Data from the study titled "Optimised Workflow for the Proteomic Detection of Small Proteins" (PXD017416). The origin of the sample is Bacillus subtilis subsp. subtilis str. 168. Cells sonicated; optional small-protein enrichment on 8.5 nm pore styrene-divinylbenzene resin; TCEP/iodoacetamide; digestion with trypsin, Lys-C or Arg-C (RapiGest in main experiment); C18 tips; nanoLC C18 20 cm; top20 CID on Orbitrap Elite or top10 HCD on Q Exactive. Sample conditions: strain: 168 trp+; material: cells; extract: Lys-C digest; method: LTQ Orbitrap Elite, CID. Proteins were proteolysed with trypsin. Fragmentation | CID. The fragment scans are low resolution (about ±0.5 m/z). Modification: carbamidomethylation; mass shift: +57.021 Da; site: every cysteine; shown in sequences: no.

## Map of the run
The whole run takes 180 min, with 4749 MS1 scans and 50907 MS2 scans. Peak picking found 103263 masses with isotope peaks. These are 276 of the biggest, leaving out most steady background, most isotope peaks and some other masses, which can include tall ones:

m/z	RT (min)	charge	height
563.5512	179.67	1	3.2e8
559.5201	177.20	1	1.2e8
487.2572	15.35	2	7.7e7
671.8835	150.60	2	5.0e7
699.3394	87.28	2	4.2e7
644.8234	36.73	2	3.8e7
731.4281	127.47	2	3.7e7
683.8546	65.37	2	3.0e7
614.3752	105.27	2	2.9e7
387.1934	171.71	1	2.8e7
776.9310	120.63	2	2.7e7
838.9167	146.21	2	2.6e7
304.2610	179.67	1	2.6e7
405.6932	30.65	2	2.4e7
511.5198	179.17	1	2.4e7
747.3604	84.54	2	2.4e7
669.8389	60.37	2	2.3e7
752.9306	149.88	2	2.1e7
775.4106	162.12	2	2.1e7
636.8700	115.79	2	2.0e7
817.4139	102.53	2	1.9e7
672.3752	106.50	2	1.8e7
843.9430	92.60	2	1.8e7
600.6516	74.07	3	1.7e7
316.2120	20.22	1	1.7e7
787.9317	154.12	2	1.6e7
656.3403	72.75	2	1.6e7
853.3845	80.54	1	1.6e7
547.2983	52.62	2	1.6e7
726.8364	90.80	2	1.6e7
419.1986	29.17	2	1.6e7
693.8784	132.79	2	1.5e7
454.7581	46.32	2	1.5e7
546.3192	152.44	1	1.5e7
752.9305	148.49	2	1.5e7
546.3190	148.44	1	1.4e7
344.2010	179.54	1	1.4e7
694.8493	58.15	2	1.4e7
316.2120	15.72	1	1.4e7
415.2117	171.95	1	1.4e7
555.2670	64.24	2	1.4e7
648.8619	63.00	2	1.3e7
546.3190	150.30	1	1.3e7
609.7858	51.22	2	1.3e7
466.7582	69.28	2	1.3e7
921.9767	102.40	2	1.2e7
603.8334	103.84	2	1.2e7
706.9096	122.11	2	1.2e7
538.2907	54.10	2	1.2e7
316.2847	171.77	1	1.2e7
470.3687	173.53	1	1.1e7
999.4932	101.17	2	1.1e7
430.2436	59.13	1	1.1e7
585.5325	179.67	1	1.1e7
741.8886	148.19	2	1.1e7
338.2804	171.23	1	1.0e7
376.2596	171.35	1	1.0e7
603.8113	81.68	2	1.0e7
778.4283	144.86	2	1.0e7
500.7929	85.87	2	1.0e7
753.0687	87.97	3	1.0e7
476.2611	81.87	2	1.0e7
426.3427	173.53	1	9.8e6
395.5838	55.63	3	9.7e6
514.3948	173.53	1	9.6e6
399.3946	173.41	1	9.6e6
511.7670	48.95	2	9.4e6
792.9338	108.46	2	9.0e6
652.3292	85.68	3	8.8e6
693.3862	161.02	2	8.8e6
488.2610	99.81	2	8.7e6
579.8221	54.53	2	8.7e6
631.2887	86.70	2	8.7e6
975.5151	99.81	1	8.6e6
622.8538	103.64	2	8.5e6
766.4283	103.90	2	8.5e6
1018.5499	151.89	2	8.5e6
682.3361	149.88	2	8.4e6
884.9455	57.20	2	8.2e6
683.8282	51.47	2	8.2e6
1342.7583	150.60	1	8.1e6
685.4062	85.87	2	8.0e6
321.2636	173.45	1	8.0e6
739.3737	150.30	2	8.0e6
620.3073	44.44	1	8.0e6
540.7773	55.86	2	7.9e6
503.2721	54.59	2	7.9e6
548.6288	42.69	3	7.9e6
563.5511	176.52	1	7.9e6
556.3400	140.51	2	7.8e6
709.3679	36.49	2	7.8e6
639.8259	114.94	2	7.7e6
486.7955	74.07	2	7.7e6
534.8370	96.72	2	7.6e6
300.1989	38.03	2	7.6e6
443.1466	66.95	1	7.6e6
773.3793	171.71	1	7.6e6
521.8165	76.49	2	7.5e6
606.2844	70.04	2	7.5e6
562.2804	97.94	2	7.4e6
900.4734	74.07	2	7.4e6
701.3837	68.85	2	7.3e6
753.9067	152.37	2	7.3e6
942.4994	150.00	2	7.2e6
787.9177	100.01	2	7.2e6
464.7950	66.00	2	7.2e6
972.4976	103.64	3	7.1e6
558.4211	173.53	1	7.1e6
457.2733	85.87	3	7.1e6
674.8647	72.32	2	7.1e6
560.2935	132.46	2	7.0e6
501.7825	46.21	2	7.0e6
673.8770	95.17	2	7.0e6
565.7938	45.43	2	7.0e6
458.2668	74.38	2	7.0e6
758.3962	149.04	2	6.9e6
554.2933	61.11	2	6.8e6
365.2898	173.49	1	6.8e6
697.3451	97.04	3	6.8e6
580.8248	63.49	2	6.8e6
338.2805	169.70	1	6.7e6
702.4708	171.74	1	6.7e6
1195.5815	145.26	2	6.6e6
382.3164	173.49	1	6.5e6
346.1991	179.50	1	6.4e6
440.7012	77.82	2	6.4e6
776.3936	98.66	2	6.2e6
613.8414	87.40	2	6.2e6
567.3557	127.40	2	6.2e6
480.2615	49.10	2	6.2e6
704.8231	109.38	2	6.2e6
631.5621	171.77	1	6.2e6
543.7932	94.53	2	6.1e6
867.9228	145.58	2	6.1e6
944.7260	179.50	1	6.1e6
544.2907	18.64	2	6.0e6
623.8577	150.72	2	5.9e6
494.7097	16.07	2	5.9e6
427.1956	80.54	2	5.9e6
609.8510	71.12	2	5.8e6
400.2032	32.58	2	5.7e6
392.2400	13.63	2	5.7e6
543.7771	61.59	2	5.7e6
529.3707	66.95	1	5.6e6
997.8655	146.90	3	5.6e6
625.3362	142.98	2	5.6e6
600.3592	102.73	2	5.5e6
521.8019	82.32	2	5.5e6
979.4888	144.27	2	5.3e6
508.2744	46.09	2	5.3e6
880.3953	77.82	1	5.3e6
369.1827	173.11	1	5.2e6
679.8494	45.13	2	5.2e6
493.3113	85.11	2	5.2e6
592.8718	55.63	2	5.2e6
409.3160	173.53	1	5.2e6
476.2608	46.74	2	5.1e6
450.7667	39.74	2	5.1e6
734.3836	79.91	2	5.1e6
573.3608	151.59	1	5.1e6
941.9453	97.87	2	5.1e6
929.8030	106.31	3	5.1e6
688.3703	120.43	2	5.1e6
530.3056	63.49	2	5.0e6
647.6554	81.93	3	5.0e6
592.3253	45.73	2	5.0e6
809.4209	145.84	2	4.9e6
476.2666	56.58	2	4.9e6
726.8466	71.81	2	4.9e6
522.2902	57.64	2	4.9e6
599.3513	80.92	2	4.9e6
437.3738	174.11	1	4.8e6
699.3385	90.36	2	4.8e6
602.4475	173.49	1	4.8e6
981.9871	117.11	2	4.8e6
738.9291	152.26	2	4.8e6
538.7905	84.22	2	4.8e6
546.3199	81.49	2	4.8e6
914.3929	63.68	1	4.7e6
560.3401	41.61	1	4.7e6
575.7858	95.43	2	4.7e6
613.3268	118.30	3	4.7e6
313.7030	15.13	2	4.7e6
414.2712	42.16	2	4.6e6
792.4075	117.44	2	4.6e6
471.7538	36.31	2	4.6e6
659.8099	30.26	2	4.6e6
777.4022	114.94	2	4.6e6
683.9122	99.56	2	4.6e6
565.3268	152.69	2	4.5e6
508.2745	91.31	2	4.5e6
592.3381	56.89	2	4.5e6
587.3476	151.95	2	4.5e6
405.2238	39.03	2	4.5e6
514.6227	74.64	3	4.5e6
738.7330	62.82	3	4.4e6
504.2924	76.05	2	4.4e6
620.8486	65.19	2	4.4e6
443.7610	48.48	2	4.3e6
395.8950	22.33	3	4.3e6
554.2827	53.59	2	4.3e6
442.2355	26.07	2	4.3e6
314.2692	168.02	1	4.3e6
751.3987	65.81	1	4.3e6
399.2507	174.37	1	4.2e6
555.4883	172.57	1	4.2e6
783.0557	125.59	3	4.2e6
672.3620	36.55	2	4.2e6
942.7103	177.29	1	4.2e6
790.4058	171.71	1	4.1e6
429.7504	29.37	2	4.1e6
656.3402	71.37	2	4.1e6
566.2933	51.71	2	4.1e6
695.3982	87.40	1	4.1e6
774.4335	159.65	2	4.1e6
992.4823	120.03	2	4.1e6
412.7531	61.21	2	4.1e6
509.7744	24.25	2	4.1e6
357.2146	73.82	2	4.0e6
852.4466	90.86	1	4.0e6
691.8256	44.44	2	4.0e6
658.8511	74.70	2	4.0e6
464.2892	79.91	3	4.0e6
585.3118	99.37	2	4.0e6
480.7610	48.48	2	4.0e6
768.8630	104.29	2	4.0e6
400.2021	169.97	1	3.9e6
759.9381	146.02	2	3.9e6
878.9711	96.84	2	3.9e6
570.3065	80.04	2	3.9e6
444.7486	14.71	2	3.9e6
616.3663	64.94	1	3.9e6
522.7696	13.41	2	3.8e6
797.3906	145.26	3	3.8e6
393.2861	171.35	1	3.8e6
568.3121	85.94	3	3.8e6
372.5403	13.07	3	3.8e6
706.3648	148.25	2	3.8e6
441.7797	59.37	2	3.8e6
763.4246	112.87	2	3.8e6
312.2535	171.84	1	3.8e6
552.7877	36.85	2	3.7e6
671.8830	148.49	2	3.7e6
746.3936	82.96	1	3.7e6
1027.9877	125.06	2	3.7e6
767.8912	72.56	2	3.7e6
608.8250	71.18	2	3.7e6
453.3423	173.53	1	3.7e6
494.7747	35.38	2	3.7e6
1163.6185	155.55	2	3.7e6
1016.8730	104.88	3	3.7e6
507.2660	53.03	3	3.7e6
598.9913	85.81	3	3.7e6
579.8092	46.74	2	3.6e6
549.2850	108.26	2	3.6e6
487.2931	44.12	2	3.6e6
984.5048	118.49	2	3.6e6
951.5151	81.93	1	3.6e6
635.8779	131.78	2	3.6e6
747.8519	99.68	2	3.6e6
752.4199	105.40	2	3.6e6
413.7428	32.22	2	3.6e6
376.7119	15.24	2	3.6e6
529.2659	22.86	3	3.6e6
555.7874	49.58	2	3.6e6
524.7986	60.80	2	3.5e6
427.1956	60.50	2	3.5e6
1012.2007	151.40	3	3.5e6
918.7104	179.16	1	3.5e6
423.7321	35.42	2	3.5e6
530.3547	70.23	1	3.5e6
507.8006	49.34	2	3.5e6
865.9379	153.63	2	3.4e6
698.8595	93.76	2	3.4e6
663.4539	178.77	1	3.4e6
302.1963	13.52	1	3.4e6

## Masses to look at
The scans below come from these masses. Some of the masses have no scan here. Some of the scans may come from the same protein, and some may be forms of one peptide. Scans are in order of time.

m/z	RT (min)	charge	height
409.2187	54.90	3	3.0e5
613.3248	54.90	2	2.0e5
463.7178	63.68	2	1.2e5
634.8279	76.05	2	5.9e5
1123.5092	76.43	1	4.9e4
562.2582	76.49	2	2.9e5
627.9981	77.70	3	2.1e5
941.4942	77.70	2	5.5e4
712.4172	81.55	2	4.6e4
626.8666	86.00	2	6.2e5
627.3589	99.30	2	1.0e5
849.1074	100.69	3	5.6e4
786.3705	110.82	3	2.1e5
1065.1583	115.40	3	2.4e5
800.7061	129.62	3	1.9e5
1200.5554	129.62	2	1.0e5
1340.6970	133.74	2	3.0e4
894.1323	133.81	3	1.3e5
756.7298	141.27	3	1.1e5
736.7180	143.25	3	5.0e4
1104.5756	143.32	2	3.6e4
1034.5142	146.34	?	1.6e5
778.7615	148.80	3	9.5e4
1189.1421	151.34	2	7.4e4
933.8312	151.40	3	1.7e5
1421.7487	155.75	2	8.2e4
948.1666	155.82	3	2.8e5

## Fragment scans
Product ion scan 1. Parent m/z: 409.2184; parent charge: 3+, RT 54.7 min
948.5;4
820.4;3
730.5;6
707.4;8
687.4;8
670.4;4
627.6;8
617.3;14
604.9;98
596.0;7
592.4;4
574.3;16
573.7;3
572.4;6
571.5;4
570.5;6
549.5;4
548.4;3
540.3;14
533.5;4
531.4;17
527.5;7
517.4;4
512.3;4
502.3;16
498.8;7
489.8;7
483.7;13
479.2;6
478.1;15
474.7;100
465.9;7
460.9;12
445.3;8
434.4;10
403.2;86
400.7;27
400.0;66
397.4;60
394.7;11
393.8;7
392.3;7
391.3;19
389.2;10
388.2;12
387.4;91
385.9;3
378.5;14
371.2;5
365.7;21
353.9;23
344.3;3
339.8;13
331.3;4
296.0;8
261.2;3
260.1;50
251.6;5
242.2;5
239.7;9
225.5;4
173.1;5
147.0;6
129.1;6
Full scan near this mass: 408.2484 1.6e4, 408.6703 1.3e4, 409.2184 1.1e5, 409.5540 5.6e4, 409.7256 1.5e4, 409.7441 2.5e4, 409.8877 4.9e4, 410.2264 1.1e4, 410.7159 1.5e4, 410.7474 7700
Ion assignments: y1 +K = 147.0, y2 +L = 260.1, y4 +LE = 502.3, y5 +D = 617.3, y6 +L = 730.5, y6²⁺ = 365.7, y7²⁺ +H = 434.4, y8²⁺ +E = 498.8, y9²⁺ +T = 549.5, b8²⁺ = 483.7, y1-H2O = 129.1, y2-H2O = 242.2, y3-H2O = 371.2, b4-H2O = 478.1, b6-H2O²⁺ = 353.9, b8-H2O²⁺ = 474.7, b9-H2O²⁺ = 531.4, b9²⁺ or y9-H2O²⁺ = 540.3, precursor-H2O³⁺ = 403.2
Peptide candidates:
* QTEHLDLELK [99%]
Source protein: Phosphoglucomutase (pgcA, P18159)

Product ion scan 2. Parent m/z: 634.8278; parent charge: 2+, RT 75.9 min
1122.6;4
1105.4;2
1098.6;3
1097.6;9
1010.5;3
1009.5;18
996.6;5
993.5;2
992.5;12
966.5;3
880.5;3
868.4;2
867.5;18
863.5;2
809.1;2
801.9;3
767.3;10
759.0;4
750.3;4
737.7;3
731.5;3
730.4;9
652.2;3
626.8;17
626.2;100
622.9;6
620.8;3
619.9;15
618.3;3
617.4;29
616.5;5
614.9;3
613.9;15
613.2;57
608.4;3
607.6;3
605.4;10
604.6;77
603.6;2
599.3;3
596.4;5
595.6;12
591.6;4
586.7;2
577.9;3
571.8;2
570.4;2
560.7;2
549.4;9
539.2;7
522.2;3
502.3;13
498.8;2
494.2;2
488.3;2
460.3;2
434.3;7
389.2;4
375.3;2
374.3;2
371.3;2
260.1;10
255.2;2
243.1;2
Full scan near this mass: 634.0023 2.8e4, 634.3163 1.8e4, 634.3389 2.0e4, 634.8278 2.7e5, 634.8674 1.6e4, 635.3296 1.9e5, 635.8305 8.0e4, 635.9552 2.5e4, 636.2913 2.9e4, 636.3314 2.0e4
Against scan 1, the neutral mass is about 43.01 Da heavier. Shared peaks include scan 1's y2, y4, y5, y6, y7²⁺, y8²⁺ and y9²⁺.
Ion assignments: y2 +LK = 260.1, y3 +E = 389.2, y4 +L = 502.3, y5 +D = 617.4, y6 +L = 730.4, y7 +H = 867.5, y7²⁺ = 434.3, y8 +E = 996.6, y8²⁺ = 498.8, y9 +T = 1097.6, y9²⁺ = 549.4, b4 = 539.2, b5 +L = 652.2, b6 +D = 767.3, b7 +L = 880.5, b8 +E = 1009.5, b9 +L = 1122.6, y3-H2O = 371.3, y5-H2O = 599.3, b2-H2O = 255.2, b4-NH3 = 522.2, b6-NH3 = 750.3, b8-NH3 = 992.5, a3 = 374.3, precursor-H2O²⁺ = 626.2, y5 iso1 = 618.3, y6 iso1 = 731.5, y7 iso1 = 868.4, b8-NH3 iso1 = 993.5, b8 iso1 = 1010.5, y9 iso1 = 1098.6
Peptide candidates:
* (carb)-QTEHLDLELK [85%]
Source protein: Phosphoglucomutase (pgcA, P18159)

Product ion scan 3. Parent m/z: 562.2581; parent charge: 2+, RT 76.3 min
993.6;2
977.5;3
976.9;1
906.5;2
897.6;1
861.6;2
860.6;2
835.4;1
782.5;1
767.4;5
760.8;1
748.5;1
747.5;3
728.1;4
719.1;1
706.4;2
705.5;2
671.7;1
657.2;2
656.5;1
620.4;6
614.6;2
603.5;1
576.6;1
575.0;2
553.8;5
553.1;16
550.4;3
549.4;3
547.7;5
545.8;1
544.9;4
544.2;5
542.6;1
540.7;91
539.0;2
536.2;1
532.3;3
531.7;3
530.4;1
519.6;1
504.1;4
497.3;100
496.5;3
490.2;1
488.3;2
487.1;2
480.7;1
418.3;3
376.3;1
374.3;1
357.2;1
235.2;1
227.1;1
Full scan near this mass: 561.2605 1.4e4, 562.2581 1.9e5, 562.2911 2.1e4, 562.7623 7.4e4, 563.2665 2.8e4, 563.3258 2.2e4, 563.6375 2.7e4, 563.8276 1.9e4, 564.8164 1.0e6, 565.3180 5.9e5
Ion assignments: y4 = 418.3, y5 +M = 549.4, y6 +A = 620.4, y7 +F = 767.4, y9 +PE = 993.6, y9²⁺ = 497.3, b8 = 906.5, b9 +A = 977.5, y5-NH3 = 532.3, precursor-H2O²⁺ = 553.1
Peptide candidates:
* (carb)-SPEFAMEAAK [90%]
Source protein: Phosphoglucomutase (pgcA, P18159)

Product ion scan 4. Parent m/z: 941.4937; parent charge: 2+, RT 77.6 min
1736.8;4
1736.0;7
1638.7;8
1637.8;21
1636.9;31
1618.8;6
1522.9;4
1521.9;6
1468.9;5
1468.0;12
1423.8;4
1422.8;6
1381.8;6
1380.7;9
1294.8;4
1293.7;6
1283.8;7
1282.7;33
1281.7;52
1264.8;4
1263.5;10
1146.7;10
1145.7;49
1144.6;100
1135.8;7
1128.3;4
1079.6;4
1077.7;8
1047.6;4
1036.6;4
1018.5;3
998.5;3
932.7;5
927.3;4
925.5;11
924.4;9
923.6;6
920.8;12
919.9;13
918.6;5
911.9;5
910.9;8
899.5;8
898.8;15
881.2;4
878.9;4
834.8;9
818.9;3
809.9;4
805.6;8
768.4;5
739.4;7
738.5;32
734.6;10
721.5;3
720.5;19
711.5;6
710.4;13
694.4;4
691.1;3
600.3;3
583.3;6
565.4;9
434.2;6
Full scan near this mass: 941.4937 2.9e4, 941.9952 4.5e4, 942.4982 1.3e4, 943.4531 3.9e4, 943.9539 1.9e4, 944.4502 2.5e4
Ion assignments: y7 = 805.6, y8 +L = 918.6, y9 +E = 1047.6, y10 +P = 1144.6, y11 +H = 1281.7, y12 +V = 1380.7, y12²⁺ = 691.1, y13²⁺ +S = 734.6, y15²⁺ +SI = 834.8, b7 = 738.5, b10 +PEL = 1077.7, b12 +SE = 1293.7, b13 +E = 1422.8, b14 +V = 1521.9, b15 +D = 1636.9, b16 +V = 1736.0, b6-H2O = 583.3, b7-H2O = 720.5, b15-H2O = 1618.8, a7 = 710.4, precursor-H2O²⁺ = 932.7, b7 iso1 = 739.4, y10 iso1 = 1145.7, y11 iso1 = 1282.7, b12 iso1 = 1294.8, y12 iso1 = 1381.8, b13 iso1 = 1423.8, b14 iso1 = 1522.9, b15 iso1 = 1637.8, b16 iso1 = 1736.8
Peptide candidates:
* LTSISVHPELSEEVDVK [99%]
Source protein: Phosphoglucomutase (pgcA, P18159)

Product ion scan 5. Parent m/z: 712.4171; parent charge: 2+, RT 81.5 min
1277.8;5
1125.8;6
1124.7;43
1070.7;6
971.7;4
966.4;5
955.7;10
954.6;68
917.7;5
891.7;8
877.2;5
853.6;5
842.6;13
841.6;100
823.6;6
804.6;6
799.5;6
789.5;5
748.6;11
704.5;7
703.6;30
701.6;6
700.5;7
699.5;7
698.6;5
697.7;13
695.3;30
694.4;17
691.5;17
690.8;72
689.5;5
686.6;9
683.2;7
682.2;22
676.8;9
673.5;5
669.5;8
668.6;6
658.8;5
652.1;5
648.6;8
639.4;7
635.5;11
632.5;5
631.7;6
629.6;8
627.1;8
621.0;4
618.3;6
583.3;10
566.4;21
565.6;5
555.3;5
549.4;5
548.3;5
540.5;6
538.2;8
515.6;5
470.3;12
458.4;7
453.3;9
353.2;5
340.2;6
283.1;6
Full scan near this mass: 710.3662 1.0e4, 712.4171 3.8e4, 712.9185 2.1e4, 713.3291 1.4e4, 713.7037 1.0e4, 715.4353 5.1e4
Ion assignments: y4 = 458.4, y6 +NG = 629.6, y8 +PD = 841.6, y9 +L = 954.6, y11 +GI = 1124.7, y12²⁺ +Q = 627.1, b4 = 470.3, b5 +L = 583.3, b9 = 966.4, b12 +VVL = 1277.8, y8-H2O = 823.6, b2-NH3 = 283.1, b3-NH3 = 340.2, b4-NH3 = 453.3, b5-H2O = 565.6, b5-NH3 = 566.4, a5 = 555.3, precursor-H2O²⁺ = 703.6, y8 iso1 = 842.6, y9 iso1 = 955.7, y11 iso1 = 1125.8
Peptide candidates:
* (carb)-KQGILPDNGVVLK [60%]
* K(carb)QGILPDNGVVLK [20%]
Positional isomers that this scan does not fully resolve.
Source protein: Phosphoglucomutase (pgcA, P18159), if the peptide is right

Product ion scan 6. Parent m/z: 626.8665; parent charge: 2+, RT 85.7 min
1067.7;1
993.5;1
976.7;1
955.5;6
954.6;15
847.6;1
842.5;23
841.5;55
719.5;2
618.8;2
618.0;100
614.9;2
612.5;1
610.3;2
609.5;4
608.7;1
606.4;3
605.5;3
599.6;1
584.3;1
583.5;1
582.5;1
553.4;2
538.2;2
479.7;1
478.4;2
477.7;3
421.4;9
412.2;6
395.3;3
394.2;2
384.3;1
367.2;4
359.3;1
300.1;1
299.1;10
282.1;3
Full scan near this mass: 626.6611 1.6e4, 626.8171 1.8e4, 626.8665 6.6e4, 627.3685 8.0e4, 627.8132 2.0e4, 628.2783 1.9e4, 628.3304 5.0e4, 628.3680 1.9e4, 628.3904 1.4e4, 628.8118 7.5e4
Ion assignments: y8 = 841.5, y8²⁺ = 421.4, y9 +L = 954.6, y9²⁺ = 477.7, b3 +QGI = 299.1, b4 +L = 412.2, b3-NH3 = 282.1, b4-H2O = 394.2, b4-NH3 = 395.3, precursor-H2O²⁺ = 618.0, y8 iso1 = 842.5, y9 iso1 = 955.5
Peptide candidates:
* QGILPDNGVVLK [90%]
Source protein: Phosphoglucomutase (pgcA, P18159)

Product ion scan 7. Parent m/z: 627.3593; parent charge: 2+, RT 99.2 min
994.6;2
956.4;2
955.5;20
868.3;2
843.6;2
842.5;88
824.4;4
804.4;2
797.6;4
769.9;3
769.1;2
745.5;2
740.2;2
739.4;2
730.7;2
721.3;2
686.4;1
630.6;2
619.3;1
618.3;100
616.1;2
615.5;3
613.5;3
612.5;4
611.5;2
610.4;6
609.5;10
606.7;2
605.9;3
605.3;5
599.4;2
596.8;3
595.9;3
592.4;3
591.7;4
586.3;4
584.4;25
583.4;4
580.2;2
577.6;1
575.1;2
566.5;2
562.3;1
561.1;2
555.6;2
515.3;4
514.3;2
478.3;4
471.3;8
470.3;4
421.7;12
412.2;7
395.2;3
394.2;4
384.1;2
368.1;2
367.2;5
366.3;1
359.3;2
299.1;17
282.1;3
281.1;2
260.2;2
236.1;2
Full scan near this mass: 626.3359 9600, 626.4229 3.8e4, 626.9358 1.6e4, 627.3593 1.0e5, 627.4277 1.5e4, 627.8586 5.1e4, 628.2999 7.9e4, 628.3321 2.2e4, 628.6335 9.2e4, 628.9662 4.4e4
Against scan 6, this peptide measures about 0.99 Da heavier. The peaks in common include that scan's b3, b4 and y8²⁺.
Ion assignments: y2 +LK = 260.2, y3 +V = 359.3, y5 +GV = 515.3, y7 +DN(deam) = 745.5, y8 +P = 842.5, y8²⁺ = 421.7, y9 +L = 955.5, y9²⁺ = 478.3, b3 +QGI = 299.1, b4 +L = 412.2, b7 +PDN(deam) = 739.4, b10 +GVV = 994.6, y8-H2O = 824.4, b3-NH3 = 282.1, b4-H2O = 394.2, b7-H2O = 721.3, precursor-H2O²⁺ = 618.3, y8 iso1 = 843.6, y9 iso1 = 956.4
Peptide candidates:
* QGILPDN(deam)GVVLK [99%]
Source protein: Phosphoglucomutase (pgcA, P18159)

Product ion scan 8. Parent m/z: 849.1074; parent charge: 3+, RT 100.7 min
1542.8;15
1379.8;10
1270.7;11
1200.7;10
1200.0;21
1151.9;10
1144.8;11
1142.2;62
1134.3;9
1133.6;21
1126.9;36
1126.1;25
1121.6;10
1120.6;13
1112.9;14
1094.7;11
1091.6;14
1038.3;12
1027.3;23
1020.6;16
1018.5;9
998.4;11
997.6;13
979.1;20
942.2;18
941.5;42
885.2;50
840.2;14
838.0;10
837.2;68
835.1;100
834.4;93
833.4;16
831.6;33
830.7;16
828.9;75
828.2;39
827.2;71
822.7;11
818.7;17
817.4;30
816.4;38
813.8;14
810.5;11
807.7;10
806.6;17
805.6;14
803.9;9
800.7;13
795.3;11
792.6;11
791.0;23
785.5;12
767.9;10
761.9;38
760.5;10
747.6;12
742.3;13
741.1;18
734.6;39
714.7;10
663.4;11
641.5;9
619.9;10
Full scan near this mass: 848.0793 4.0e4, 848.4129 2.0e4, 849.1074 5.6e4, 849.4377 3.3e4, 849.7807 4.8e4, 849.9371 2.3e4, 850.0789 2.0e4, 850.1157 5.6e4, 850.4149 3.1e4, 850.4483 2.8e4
Compared with scan 4, the neutral mass is about 663.33 Da heavier. Recurring here: that scan's y10, y13²⁺ and y15²⁺.
Ion assignments: y10 = 1144.8, y11²⁺ +H = 641.5, y13²⁺ +SV = 734.6, y14²⁺ +I = 791.0, y15²⁺ +S = 834.4, y16²⁺ +T = 885.2, y17²⁺ +L = 941.5, y18²⁺ +K(carb) = 1027.3, y19²⁺ +E = 1091.6, y20²⁺ +T = 1142.2, y20³⁺ = 761.9, y21³⁺ +Y = 816.4, b17²⁺ = 979.1, b21²⁺ = 1200.0, b21³⁺ = 800.7, b6-NH3 = 760.5, b13-H2O²⁺ = 741.1, y7 or b14-H2O²⁺ = 805.6
Peptide candidates:
* VYTEK(carb)LTSISVHPELSEEVDVK [85%]
Source protein: Phosphoglucomutase (pgcA, P18159)

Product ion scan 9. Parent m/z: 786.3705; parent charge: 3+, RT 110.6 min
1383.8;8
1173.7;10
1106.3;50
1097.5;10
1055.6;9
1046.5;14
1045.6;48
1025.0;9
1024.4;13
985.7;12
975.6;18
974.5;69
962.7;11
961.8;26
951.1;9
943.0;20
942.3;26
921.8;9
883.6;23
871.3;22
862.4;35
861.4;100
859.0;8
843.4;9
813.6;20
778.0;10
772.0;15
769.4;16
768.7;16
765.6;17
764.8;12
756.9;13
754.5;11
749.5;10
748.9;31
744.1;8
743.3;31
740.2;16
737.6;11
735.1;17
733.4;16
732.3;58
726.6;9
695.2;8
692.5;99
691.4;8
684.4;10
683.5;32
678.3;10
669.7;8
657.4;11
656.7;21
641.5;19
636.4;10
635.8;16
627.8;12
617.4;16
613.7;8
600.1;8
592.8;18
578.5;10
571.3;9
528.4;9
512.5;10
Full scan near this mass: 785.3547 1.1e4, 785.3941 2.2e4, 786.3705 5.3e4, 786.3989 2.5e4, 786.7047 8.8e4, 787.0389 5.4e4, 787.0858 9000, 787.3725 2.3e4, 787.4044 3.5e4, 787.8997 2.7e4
Ion assignments: y4 = 617.4, y5 +D = 732.3, y6 +E = 861.4, y7 +L = 974.5, y8 +A = 1045.6, y9 +Q = 1173.7, y14²⁺ = 859.0, b4 = 512.5, b5 +E = 641.5, b6 +L = 754.5, b7 +E = 883.6, b9 +GD = 1055.6, b9²⁺ = 528.4, b10²⁺ +E = 592.8, b12 +QA = 1383.8, b12²⁺ = 692.5, b13²⁺ +L = 748.9, b14²⁺ +E = 813.6, b15²⁺ +D = 871.3, b16²⁺ +C = 951.1, b18²⁺ +FY = 1106.3, y6-H2O = 843.4, b12-H2O²⁺ = 683.5, a6 = 726.6, y5 iso1 = 733.4, y6 iso1 = 862.4, y7 iso1 = 975.6, y8 iso1 = 1046.5
Peptide candidates:
* ERLIELEGDEQALEDCFYK [99%]
Source protein: Phosphoglucomutase (pgcA, P18159)

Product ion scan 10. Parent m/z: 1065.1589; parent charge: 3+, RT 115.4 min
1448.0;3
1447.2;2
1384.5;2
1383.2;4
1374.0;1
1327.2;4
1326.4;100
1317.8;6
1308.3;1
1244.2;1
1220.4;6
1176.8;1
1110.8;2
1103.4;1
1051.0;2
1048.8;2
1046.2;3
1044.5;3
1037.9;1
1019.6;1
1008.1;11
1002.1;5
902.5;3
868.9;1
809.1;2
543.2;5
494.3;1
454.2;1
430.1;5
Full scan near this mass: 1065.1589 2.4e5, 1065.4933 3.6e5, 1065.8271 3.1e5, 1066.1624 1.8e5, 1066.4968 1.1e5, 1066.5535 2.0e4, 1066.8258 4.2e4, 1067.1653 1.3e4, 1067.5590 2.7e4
Ion assignments: y4 = 494.3, y16²⁺ = 902.5, y19²⁺ +STV = 1046.2, y22²⁺ +SNF = 1220.4, y24²⁺ +PD = 1326.4, y26²⁺ +EL = 1447.2, b3 +(carb)-EQE = 430.1, b4 +L = 543.2, y27³⁺ or b18²⁺ = 1008.1
Peptide candidates:
* (carb)-EQELPDSNFSTVTSPNPEEHAAFEYAIK [40%]
Source protein: Phosphoglucomutase (pgcA, P18159), if the peptide is right

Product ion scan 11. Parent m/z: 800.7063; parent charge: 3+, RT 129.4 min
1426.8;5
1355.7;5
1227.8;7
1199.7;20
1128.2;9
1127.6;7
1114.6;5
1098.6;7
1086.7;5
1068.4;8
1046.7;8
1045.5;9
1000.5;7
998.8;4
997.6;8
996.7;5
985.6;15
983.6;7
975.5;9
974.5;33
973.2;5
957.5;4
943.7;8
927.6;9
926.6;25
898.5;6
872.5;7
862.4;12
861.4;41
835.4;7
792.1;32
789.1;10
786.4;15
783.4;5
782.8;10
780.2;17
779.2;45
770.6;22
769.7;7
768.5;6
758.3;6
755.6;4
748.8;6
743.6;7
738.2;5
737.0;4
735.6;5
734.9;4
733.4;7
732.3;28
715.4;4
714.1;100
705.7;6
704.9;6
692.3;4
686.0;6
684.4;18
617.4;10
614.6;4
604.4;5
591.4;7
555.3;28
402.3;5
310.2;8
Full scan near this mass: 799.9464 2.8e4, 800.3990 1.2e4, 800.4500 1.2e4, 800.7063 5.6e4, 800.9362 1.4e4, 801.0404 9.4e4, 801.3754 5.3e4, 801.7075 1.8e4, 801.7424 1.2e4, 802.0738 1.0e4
Against scan 9, this peptide measures about 43.01 Da heavier. Recurring here: that scan's y4, y5, y6, y7 and y8. Shifted by that mass: scan 9's b4 to 555.3, b5 to 684.4, b7 to 926.6, b9 to 1098.6, b12 to 1426.8.
Ion assignments: y2 +YK = 310.2, y4 +CF = 617.4, y5 +D = 732.3, y6 +E = 861.4, y7 +L = 974.5, y8 +A = 1045.5, y18²⁺ = 1114.6, b4 = 555.3, b5 +E = 684.4, b7 +LE = 926.6, b8 +G = 983.6, b9 +D = 1098.6, b11 +EQ = 1355.7, b12 +A = 1426.8, b12²⁺ = 714.1, b13²⁺ +L = 770.6, b18²⁺ = 1127.6, y5-NH3 = 715.4, y7-NH3 = 957.5, b12-H2O²⁺ = 704.9, a7 = 898.5, y5 iso1 = 733.4, y6 iso1 = 862.4, b7 iso1 = 927.6, y7 iso1 = 975.5
Peptide candidates:
* (carb)-ERLIELEGDEQALEDCFYK [85%]
Source protein: Phosphoglucomutase (pgcA, P18159)

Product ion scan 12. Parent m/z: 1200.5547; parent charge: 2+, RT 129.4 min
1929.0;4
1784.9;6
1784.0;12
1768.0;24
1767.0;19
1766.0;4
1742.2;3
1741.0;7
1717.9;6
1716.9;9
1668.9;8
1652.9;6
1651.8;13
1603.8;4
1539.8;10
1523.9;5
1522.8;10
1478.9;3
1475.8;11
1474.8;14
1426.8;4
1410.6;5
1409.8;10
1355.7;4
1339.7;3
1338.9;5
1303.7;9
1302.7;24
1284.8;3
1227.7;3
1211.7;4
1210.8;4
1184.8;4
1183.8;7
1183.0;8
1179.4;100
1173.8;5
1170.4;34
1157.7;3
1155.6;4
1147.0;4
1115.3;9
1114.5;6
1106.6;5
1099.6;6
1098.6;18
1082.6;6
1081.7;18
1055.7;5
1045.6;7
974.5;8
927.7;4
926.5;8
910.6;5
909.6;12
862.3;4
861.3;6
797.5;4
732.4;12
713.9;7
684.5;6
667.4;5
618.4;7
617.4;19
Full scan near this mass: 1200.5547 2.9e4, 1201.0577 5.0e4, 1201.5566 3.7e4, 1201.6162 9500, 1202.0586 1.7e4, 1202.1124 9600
The same neutral mass as scan 11, in a different charge state and at about the same time. The peaks in common include scan 11's b9, b11, b12, y4, y5, y6, y7 and y8.
Ion assignments: y4 = 617.4, y5 +D = 732.4, y6 +E = 861.3, y7 +L = 974.5, y8 +A = 1045.6, y10 +EQ = 1302.7, y12 +GD = 1474.8, y13 +E = 1603.8, y14 +L = 1716.9, b5 = 684.5, b6 +L = 797.5, b7 +E = 926.5, b9 +GD = 1098.6, b10 +E = 1227.7, b11 +Q = 1355.7, b12 +A = 1426.8, b13 +L = 1539.8, b14 +E = 1668.9, b15 +D = 1784.0, y9-H2O = 1155.6, b5-NH3 = 667.4, b7-NH3 = 909.6, b9-NH3 = 1081.7, b12-NH3 = 1409.8, b13-NH3 = 1522.8, b14-NH3 = 1651.8, b15-H2O = 1766.0, b15-NH3 = 1767.0, y4 iso1 = 618.4, y6 iso1 = 862.3, b7-NH3 iso1 = 910.6, b7 iso1 = 927.7, b9-NH3 iso1 = 1082.6, b9 iso1 = 1099.6, y10 iso1 = 1303.7, b12-NH3 iso1 = 1410.6, y12 iso1 = 1475.8, b13-NH3 iso1 = 1523.9, b14-NH3 iso1 = 1652.9, y14 iso1 = 1717.9, b15-NH3 iso1 = 1768.0, b15 iso1 = 1784.9
Peptide candidates:
* (carb)-ERLIELEGDEQALEDCFYK [85%]
Source protein: Phosphoglucomutase (pgcA, P18159)

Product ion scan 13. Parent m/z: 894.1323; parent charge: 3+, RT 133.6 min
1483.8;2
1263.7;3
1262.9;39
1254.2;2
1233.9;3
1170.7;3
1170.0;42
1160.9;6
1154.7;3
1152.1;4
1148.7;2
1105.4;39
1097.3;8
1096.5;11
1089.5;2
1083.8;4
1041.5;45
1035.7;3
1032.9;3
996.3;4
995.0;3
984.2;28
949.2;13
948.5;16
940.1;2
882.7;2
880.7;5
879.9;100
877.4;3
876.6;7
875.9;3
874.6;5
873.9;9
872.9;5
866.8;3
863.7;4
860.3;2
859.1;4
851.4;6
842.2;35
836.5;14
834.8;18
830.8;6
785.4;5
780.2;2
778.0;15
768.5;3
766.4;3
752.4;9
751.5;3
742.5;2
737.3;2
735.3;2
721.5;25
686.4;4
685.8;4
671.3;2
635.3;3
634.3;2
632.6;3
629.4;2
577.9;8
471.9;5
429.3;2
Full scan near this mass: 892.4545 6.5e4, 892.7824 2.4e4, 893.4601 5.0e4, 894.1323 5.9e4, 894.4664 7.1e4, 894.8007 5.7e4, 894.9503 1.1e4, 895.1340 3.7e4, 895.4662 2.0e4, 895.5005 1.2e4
Ion assignments: y11 = 1154.7, y12²⁺ +D = 635.3, y13²⁺ +T = 685.8, y14²⁺ +A = 721.5, y15²⁺ +I = 778.0, y16²⁺ +L = 834.8, y18²⁺ +DI = 948.5, y19²⁺ +A = 984.2, y21²⁺ +QN = 1105.4, y22²⁺ +E = 1170.0, y24²⁺ +GE = 1262.9, y24³⁺ = 842.2, b7 = 785.4, y24-H2O³⁺ or y24-NH3³⁺ = 836.5, y20²⁺ or b19²⁺ = 1041.5, y21-H2O²⁺ or y21-NH3²⁺ = 1096.5
Peptide candidates:
* (carb)-LGEEQNADILIATDPDADRLGIAVK [80%]
Source protein: Phosphoglucomutase (pgcA, P18159), if the peptide is right

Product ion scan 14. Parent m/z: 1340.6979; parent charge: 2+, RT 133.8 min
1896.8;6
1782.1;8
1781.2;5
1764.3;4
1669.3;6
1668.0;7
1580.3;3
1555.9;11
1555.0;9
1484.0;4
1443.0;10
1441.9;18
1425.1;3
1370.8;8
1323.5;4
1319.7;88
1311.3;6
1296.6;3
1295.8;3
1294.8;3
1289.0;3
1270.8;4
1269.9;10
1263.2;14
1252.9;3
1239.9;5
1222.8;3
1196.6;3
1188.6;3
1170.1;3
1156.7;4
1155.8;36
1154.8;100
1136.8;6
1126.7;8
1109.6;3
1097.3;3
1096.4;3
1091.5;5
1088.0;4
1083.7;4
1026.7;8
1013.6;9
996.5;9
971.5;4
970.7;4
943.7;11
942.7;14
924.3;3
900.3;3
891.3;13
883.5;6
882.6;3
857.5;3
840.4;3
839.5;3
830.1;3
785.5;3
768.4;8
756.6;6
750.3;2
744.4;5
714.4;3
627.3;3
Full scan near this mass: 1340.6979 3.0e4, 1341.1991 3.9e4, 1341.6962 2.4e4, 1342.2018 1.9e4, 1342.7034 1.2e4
Ion assignments: y7 = 756.6, y9 +AD = 942.7, y11 +PD = 1154.8, y12 +D = 1269.9, y13 +T = 1370.8, y14 +A = 1441.9, y15 +I = 1555.0, y16 +L = 1668.0, y17 +I = 1781.2, y17²⁺ = 891.3, b6 = 714.4, b7 +A = 785.5, b9 +DI = 1013.6, b10 +L = 1126.7, y11-H2O = 1136.8, y12-NH3 = 1252.9, b7-NH3 = 768.4, b8-H2O = 882.6, b8-NH3 = 883.5, b9-NH3 = 996.5, b10-NH3 = 1109.6, b11-NH3 = 1222.8, y11 iso1 = 1155.8, y12 iso1 = 1270.8, y14 iso1 = 1443.0
Peptide candidates:
* (carb)-LGEEQNADILIATDPDADRLGIAVK [45%]
Source protein: Phosphoglucomutase (pgcA, P18159), if the peptide is right

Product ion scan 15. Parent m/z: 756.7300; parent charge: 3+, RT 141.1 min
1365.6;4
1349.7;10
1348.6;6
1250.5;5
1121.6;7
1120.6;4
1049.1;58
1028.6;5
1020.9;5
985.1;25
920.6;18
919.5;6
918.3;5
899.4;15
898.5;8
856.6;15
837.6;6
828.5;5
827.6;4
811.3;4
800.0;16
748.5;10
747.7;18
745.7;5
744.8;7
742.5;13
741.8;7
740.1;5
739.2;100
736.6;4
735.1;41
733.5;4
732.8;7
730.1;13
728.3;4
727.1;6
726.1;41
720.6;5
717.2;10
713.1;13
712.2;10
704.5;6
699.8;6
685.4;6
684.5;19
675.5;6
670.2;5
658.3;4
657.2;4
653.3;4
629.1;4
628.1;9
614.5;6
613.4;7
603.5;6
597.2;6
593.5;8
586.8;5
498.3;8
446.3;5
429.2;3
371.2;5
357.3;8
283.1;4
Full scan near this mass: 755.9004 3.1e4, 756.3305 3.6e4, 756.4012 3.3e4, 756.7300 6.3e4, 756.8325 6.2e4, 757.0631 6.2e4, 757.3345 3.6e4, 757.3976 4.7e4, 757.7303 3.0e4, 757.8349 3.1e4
Ion assignments: y10²⁺ = 586.8, y13²⁺ +AIL = 735.1, y14²⁺ +E = 800.0, y15²⁺ +I = 856.6, y16²⁺ +Q = 920.6, y17²⁺ +E = 985.1, y19²⁺ +GA = 1049.1, b4 = 429.2, b6 +QI = 670.2, b12²⁺ = 628.1, b3-NH3 = 283.1, b6-NH3 = 653.3
Peptide candidates:
* (carb)-QGAEQIEAILASFRQNPPQK [30%]
Source protein: Phosphoglucomutase (pgcA, P18159), if the peptide is right

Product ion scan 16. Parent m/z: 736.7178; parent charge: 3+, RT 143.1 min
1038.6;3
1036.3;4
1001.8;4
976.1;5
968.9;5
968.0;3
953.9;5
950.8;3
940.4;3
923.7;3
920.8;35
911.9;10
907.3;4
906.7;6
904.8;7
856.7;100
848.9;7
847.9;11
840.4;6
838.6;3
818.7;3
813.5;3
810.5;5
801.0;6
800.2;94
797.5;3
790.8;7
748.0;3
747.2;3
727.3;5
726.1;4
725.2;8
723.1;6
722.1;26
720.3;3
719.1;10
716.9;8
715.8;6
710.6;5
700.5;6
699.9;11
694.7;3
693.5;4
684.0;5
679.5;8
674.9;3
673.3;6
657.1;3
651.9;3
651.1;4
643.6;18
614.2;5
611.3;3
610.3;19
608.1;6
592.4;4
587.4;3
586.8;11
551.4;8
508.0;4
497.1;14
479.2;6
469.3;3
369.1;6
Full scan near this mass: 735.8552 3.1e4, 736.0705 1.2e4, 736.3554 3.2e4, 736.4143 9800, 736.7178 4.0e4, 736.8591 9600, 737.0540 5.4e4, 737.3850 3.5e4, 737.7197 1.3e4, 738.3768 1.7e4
Ion assignments: y4 = 469.3, y9²⁺ = 551.4, y10²⁺ +A = 586.8, y11²⁺ +L = 643.6, y14²⁺ +EAI = 800.2, y15²⁺ +I = 856.7, y16²⁺ +Q = 920.8, b4 = 369.1, b5 +Q = 497.1, b6 +I = 610.3, b8 +EA = 810.5, y12²⁺ or y19³⁺ = 699.9, y15-H2O²⁺ or y15-NH3²⁺ = 847.9, y16-H2O²⁺ or y16-NH3²⁺ = 911.9, b6 iso1 = 611.3
Peptide candidates:
* (pyro)-QGAEQIEAILASFRQNPPQK [99%]
Source protein: Phosphoglucomutase (pgcA, P18159)

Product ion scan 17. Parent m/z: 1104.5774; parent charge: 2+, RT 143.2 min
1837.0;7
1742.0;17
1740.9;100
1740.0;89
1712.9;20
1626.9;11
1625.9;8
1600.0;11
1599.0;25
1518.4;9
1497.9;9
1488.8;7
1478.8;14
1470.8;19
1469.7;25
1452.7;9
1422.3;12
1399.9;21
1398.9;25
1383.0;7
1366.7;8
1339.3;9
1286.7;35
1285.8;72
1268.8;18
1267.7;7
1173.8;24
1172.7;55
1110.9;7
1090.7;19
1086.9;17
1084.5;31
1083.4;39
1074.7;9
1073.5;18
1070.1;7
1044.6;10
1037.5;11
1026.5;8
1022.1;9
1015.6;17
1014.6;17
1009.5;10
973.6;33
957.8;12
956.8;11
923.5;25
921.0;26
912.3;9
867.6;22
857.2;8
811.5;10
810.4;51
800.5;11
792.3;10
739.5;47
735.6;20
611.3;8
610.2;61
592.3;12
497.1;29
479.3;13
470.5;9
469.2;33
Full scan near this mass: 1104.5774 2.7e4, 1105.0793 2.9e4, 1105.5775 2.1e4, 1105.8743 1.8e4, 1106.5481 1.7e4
The same neutral mass as scan 16, in a different charge state and at about the same time. Recurring here: that scan's b5, b6, b8, y4 and y16²⁺.
Ion assignments: y4 = 469.2, y7 +RQN = 867.6, y8 +F = 1014.6, y10 +AS = 1172.7, y11 +L = 1285.8, y12 +I = 1398.9, y13 +A = 1469.7, y13²⁺ = 735.6, y14 +E = 1599.0, y16²⁺ +QI = 921.0, b5 = 497.1, b6 +I = 610.2, b7 +E = 739.5, b8 +A = 810.4, b9 +I = 923.5, b14 = 1497.9, b15 +Q = 1625.9, b16 +N = 1740.0, b17 +P = 1837.0, y11-H2O = 1267.7, y11-NH3 = 1268.8, b5-H2O = 479.3, b6-H2O = 592.3, b8-H2O = 792.3, b11-NH3 = 1090.7, b6 iso1 = 611.3, b8 iso1 = 811.5, y10 iso1 = 1173.8, y11 iso1 = 1286.7, y12 iso1 = 1399.9, y13 iso1 = 1470.8, y14 iso1 = 1600.0, b16 iso1 = 1740.9
Peptide candidates:
* (pyro)-QGAEQIEAILASFRQNPPQK [99%]
Source protein: Phosphoglucomutase (pgcA, P18159)

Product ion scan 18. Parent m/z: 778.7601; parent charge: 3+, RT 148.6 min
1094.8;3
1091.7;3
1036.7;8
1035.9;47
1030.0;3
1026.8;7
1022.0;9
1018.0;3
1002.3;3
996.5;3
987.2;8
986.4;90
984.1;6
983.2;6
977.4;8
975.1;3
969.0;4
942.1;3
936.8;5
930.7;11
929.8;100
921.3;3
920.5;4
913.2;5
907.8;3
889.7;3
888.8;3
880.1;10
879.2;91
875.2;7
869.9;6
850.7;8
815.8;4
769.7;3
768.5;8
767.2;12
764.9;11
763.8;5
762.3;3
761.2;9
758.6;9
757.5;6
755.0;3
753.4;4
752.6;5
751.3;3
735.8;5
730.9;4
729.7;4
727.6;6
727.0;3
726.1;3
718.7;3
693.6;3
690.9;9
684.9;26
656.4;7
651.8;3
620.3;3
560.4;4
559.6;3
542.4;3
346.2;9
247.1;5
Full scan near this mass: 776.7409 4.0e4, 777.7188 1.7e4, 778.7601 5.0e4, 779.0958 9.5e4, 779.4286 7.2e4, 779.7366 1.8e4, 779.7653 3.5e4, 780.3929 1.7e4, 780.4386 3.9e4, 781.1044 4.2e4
Ion assignments: y6 = 752.6, y16²⁺ = 879.2, y19²⁺ +VLT = 1035.9, y19³⁺ = 690.9, b20²⁺ = 1094.8, y19-H2O³⁺ = 684.9, b2-H2O = 247.1, b3-H2O or y3-NH3 = 346.2, y17²⁺ or b17²⁺ = 929.8, y18²⁺ or b18²⁺ = 986.4
Peptide candidates:
* YTVLTGNQTGALLLHYLLSEK [99%]
Source protein: Phosphoglucomutase (pgcA, P18159)

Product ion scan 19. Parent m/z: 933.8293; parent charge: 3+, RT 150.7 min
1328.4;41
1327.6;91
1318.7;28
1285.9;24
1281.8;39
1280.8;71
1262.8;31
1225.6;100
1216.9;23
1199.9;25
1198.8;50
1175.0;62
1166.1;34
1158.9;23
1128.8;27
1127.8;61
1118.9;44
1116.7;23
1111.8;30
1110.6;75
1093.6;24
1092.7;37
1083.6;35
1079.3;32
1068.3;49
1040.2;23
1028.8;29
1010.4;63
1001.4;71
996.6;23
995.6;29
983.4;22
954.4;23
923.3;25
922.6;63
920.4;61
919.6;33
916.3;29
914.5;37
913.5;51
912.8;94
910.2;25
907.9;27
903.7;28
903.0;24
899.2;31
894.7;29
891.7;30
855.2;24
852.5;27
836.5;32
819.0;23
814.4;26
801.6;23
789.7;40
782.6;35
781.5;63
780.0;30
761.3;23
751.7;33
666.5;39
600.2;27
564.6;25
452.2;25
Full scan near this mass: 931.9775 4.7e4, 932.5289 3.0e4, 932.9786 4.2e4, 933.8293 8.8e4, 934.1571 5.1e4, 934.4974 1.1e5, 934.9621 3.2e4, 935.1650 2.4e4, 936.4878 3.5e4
Ion assignments: y6 = 666.5, y7 +D = 781.5, y8 +I = 894.7, y9 +T = 995.6, y10 +D = 1110.6, y12 +GL = 1280.8, y20²⁺ = 1028.8, b11 = 1127.8, b11²⁺ = 564.6, b12 +A = 1198.8, b12²⁺ = 600.2, b13 +S = 1285.9, b18²⁺ = 903.0, b20²⁺ +TI = 1010.4, b23²⁺ +DTL = 1175.0, b24²⁺ +T = 1225.6, b26²⁺ +GF = 1327.6, y15²⁺ or b8 = 801.6, y7 iso1 = 782.6, y9 iso1 = 996.6, y10 iso1 = 1111.8, b11 iso1 = 1128.8, b12 iso1 = 1199.9, y12 iso1 = 1281.8
Peptide candidates:
* TIVTSEIGRAVASSFGLDTIDTLTGFK [99%]
Source protein: Phosphoglucomutase (pgcA, P18159)

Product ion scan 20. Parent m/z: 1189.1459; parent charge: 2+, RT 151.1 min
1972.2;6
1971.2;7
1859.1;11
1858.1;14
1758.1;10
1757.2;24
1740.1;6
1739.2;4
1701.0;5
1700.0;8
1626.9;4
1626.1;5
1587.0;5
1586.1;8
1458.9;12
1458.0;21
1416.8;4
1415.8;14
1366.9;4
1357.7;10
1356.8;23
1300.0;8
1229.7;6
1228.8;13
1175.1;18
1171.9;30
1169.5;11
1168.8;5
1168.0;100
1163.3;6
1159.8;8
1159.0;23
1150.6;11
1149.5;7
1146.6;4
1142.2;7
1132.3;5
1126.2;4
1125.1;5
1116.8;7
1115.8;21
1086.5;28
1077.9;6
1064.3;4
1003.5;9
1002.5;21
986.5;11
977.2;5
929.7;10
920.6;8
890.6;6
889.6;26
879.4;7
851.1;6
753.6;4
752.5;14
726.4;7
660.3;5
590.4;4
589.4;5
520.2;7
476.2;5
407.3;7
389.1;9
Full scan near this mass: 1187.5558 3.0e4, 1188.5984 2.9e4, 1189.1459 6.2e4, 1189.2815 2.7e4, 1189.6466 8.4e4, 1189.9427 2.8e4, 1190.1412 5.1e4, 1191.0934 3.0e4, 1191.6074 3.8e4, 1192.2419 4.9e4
Ion assignments: y4 = 476.2, y5 +L = 589.4, y6 +Y = 752.5, y7 +H = 889.6, y8 +L = 1002.5, y9 +L = 1115.8, y10 +L = 1228.8, y11 +A = 1300.0, y12 +G = 1356.8, y13 +T = 1458.0, y14 +Q = 1586.1, y15 +N = 1700.0, y16 +G = 1757.2, y17 +T = 1858.1, y17²⁺ = 929.7, y18 +L = 1971.2, y18²⁺ = 986.5, y20²⁺ +TV = 1086.5, b3 +(carb)-YTV = 407.3, b4 +L = 520.2, b8 = 920.6, b11 +TGA = 1149.5, b15 = 1626.1, y16-H2O = 1739.2, y16-NH3 = 1740.1, y18-H2O²⁺ = 977.2, b3-H2O = 389.1, b6-H2O = 660.3, y6 iso1 = 753.6, y7 iso1 = 890.6, y9 iso1 = 1116.8, y10 iso1 = 1229.7, y13 iso1 = 1458.9, y14 iso1 = 1587.0, b15 iso1 = 1626.9, y15 iso1 = 1701.0, y16 iso1 = 1758.1, y17 iso1 = 1859.1, y18 iso1 = 1972.2
Peptide candidates:
* (carb)-YTVLTGNQTGALLLHYLLSEK [80%]
Source protein: Phosphoglucomutase (pgcA, P18159), if the peptide is right

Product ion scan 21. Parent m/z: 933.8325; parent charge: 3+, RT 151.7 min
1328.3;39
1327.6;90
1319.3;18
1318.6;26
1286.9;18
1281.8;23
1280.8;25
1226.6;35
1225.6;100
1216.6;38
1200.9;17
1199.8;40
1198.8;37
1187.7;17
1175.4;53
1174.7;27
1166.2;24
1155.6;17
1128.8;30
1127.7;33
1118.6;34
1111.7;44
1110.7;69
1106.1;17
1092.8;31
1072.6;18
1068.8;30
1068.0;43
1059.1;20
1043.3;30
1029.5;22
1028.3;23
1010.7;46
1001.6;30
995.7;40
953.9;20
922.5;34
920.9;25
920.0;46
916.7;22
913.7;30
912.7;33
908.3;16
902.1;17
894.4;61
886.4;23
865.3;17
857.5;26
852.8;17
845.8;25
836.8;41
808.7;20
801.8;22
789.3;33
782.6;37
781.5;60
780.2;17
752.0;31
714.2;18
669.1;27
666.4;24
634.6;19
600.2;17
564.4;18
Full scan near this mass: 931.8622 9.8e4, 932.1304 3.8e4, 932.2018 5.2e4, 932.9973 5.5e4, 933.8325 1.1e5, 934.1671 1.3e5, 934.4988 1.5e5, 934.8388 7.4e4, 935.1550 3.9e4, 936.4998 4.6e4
Same precursor as scan 19. Recurring here: scan 19's b23²⁺, b26²⁺, y6, y7, y8, y9, y10 and y12.
Ion assignments: y6 = 666.4, y7 +D = 781.5, y8 +I = 894.4, y9 +T = 995.7, y10 +D = 1110.7, y12 +GL = 1280.8, y15²⁺ +SSF = 801.8, y17²⁺ +VA = 886.4, y18²⁺ +A = 922.5, b11 = 1127.7, b11²⁺ = 564.4, b12 +A = 1198.8, b12²⁺ = 600.2, b16²⁺ = 789.3, b17²⁺ +L = 845.8, b19²⁺ +DT = 953.9, b21²⁺ +ID = 1068.0, b23²⁺ +TL = 1174.7, b26²⁺ +TGF = 1327.6, b13-H2O²⁺ = 634.6, b16-H2O²⁺ = 780.2, y16²⁺ or b17-H2O²⁺ = 836.8, y7 iso1 = 782.6, y10 iso1 = 1111.7, b11 iso1 = 1128.8, y12 iso1 = 1281.8
Peptide candidates:
* TIVTSEIGRAVASSFGLDTIDTLTGFK [99%]
Source protein: Phosphoglucomutase (pgcA, P18159)

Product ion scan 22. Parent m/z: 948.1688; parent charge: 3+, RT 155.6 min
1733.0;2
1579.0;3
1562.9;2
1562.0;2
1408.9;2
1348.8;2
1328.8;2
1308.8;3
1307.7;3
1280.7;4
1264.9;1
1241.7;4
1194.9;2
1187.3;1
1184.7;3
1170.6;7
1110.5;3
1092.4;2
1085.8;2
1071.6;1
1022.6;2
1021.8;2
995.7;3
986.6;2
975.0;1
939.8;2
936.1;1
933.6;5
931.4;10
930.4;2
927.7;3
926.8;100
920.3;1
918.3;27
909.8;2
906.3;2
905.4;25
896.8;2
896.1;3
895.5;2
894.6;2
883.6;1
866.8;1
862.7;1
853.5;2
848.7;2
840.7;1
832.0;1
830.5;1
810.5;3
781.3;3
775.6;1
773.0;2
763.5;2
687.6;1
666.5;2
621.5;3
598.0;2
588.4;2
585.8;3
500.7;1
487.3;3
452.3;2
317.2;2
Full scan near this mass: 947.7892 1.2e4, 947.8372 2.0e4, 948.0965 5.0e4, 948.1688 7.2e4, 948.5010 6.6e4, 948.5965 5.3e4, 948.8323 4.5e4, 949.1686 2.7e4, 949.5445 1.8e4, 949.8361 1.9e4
Ion assignments: no assignments
Peptide candidates: unknown

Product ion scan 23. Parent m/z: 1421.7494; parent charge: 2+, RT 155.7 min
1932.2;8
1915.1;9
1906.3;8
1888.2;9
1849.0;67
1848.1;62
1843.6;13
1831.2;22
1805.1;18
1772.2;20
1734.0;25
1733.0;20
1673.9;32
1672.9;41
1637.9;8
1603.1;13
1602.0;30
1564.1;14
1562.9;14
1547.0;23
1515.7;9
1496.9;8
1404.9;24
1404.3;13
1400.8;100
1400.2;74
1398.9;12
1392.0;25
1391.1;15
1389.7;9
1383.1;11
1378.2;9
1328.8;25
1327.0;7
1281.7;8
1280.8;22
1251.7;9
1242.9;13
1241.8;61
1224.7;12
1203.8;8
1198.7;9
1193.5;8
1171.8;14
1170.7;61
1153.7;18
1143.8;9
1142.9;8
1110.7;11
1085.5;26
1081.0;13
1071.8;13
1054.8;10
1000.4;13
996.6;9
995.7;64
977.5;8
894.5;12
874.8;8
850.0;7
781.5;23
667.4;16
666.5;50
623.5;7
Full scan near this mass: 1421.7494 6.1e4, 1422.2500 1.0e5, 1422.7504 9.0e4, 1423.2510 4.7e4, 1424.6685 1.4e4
Compared with scan 21, this peptide measures about 43.01 Da heavier. Shared peaks include scan 21's y6, y7, y8, y9, y10 and y12. Shifted by that mass: scan 21's b11 to 1170.7, b12 to 1241.8.
Ion assignments: y6 = 666.5, y7 +D = 781.5, y8 +I = 894.5, y9 +T = 995.7, y10 +D = 1110.7, y12 +GL = 1280.8, y15 +SSF = 1602.0, y16 +A = 1672.9, y19²⁺ +RAV = 1000.4, y23²⁺ = 1193.5, b10 = 1071.8, b11 +V = 1170.7, b12 +A = 1241.8, b13 +S = 1328.8, b15 +SF = 1562.9, b17 +GL = 1733.0, b18 +D = 1848.1, y9-H2O = 977.5, y14-H2O = 1496.9, b10-NH3 = 1054.8, b11-NH3 = 1153.7, b12-NH3 = 1224.7, b14-NH3 = 1398.9, a11 = 1142.9, y6 iso1 = 667.4, y9 iso1 = 996.6, b11 iso1 = 1171.8, b12 iso1 = 1242.9, y12 iso1 = 1281.7, b15 iso1 = 1564.1, y15 iso1 = 1603.1, y16 iso1 = 1673.9, b17 iso1 = 1734.0, b18 iso1 = 1849.0
Peptide candidates:
* (carb)-TIVTSEIGRAVASSFGLDTIDTLTGFK [65%]
Source protein: Phosphoglucomutase (pgcA, P18159), if the peptide is right

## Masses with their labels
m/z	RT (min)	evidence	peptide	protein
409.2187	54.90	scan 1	QTEHLDLELK	pgcA
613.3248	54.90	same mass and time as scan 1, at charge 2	QTEHLDLELK	pgcA
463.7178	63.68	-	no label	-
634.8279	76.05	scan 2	(carb)-QTEHLDLELK	pgcA
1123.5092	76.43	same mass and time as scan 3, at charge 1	(carb)-SPEFAMEAAK	pgcA
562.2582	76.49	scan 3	(carb)-SPEFAMEAAK	pgcA
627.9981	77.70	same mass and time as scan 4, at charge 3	LTSISVHPELSEEVDVK	pgcA
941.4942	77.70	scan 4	LTSISVHPELSEEVDVK	pgcA
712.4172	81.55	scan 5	(carb)-KQGILPDNGVVLK (uncertain)	pgcA, if the peptide is right
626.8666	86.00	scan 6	QGILPDNGVVLK	pgcA
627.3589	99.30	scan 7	QGILPDN(deam)GVVLK	pgcA
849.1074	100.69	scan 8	VYTEK(carb)LTSISVHPELSEEVDVK	pgcA
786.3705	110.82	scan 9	ERLIELEGDEQALEDCFYK	pgcA
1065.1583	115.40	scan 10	(carb)-EQELPDSNFSTVTSPNPEEHAAFEYAIK (only a guess)	pgcA, if the peptide is right
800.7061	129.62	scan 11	(carb)-ERLIELEGDEQALEDCFYK	pgcA
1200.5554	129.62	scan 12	(carb)-ERLIELEGDEQALEDCFYK	pgcA
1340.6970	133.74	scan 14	(carb)-LGEEQNADILIATDPDADRLGIAVK (only a guess)	pgcA, if the peptide is right
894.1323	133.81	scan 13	(carb)-LGEEQNADILIATDPDADRLGIAVK (uncertain)	pgcA, if the peptide is right
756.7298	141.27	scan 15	(carb)-QGAEQIEAILASFRQNPPQK (only a guess)	pgcA, if the peptide is right
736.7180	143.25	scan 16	(pyro)-QGAEQIEAILASFRQNPPQK	pgcA
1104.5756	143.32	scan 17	(pyro)-QGAEQIEAILASFRQNPPQK	pgcA
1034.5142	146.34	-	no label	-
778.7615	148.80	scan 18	YTVLTGNQTGALLLHYLLSEK	pgcA
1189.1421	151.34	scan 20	(carb)-YTVLTGNQTGALLLHYLLSEK (uncertain)	pgcA, if the peptide is right
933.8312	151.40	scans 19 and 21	TIVTSEIGRAVASSFGLDTIDTLTGFK	pgcA
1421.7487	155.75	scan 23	(carb)-TIVTSEIGRAVASSFGLDTIDTLTGFK (uncertain)	pgcA, if the peptide is right
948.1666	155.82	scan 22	no label	-

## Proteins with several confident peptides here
- Scans 1, 2, 3, 4, 6, 7, 8, 9, 11, 12, 16, 17, 18, 19 and 21: 9 peptides of Phosphoglucomutase (pgcA, P18159). These scans cover residues 12-40, 98-107, 210-231, 320-340, 343-381 and 467-486 of its 581 residues. Scans 5, 10, 13, 14, 15, 20 and 23 may belong here too.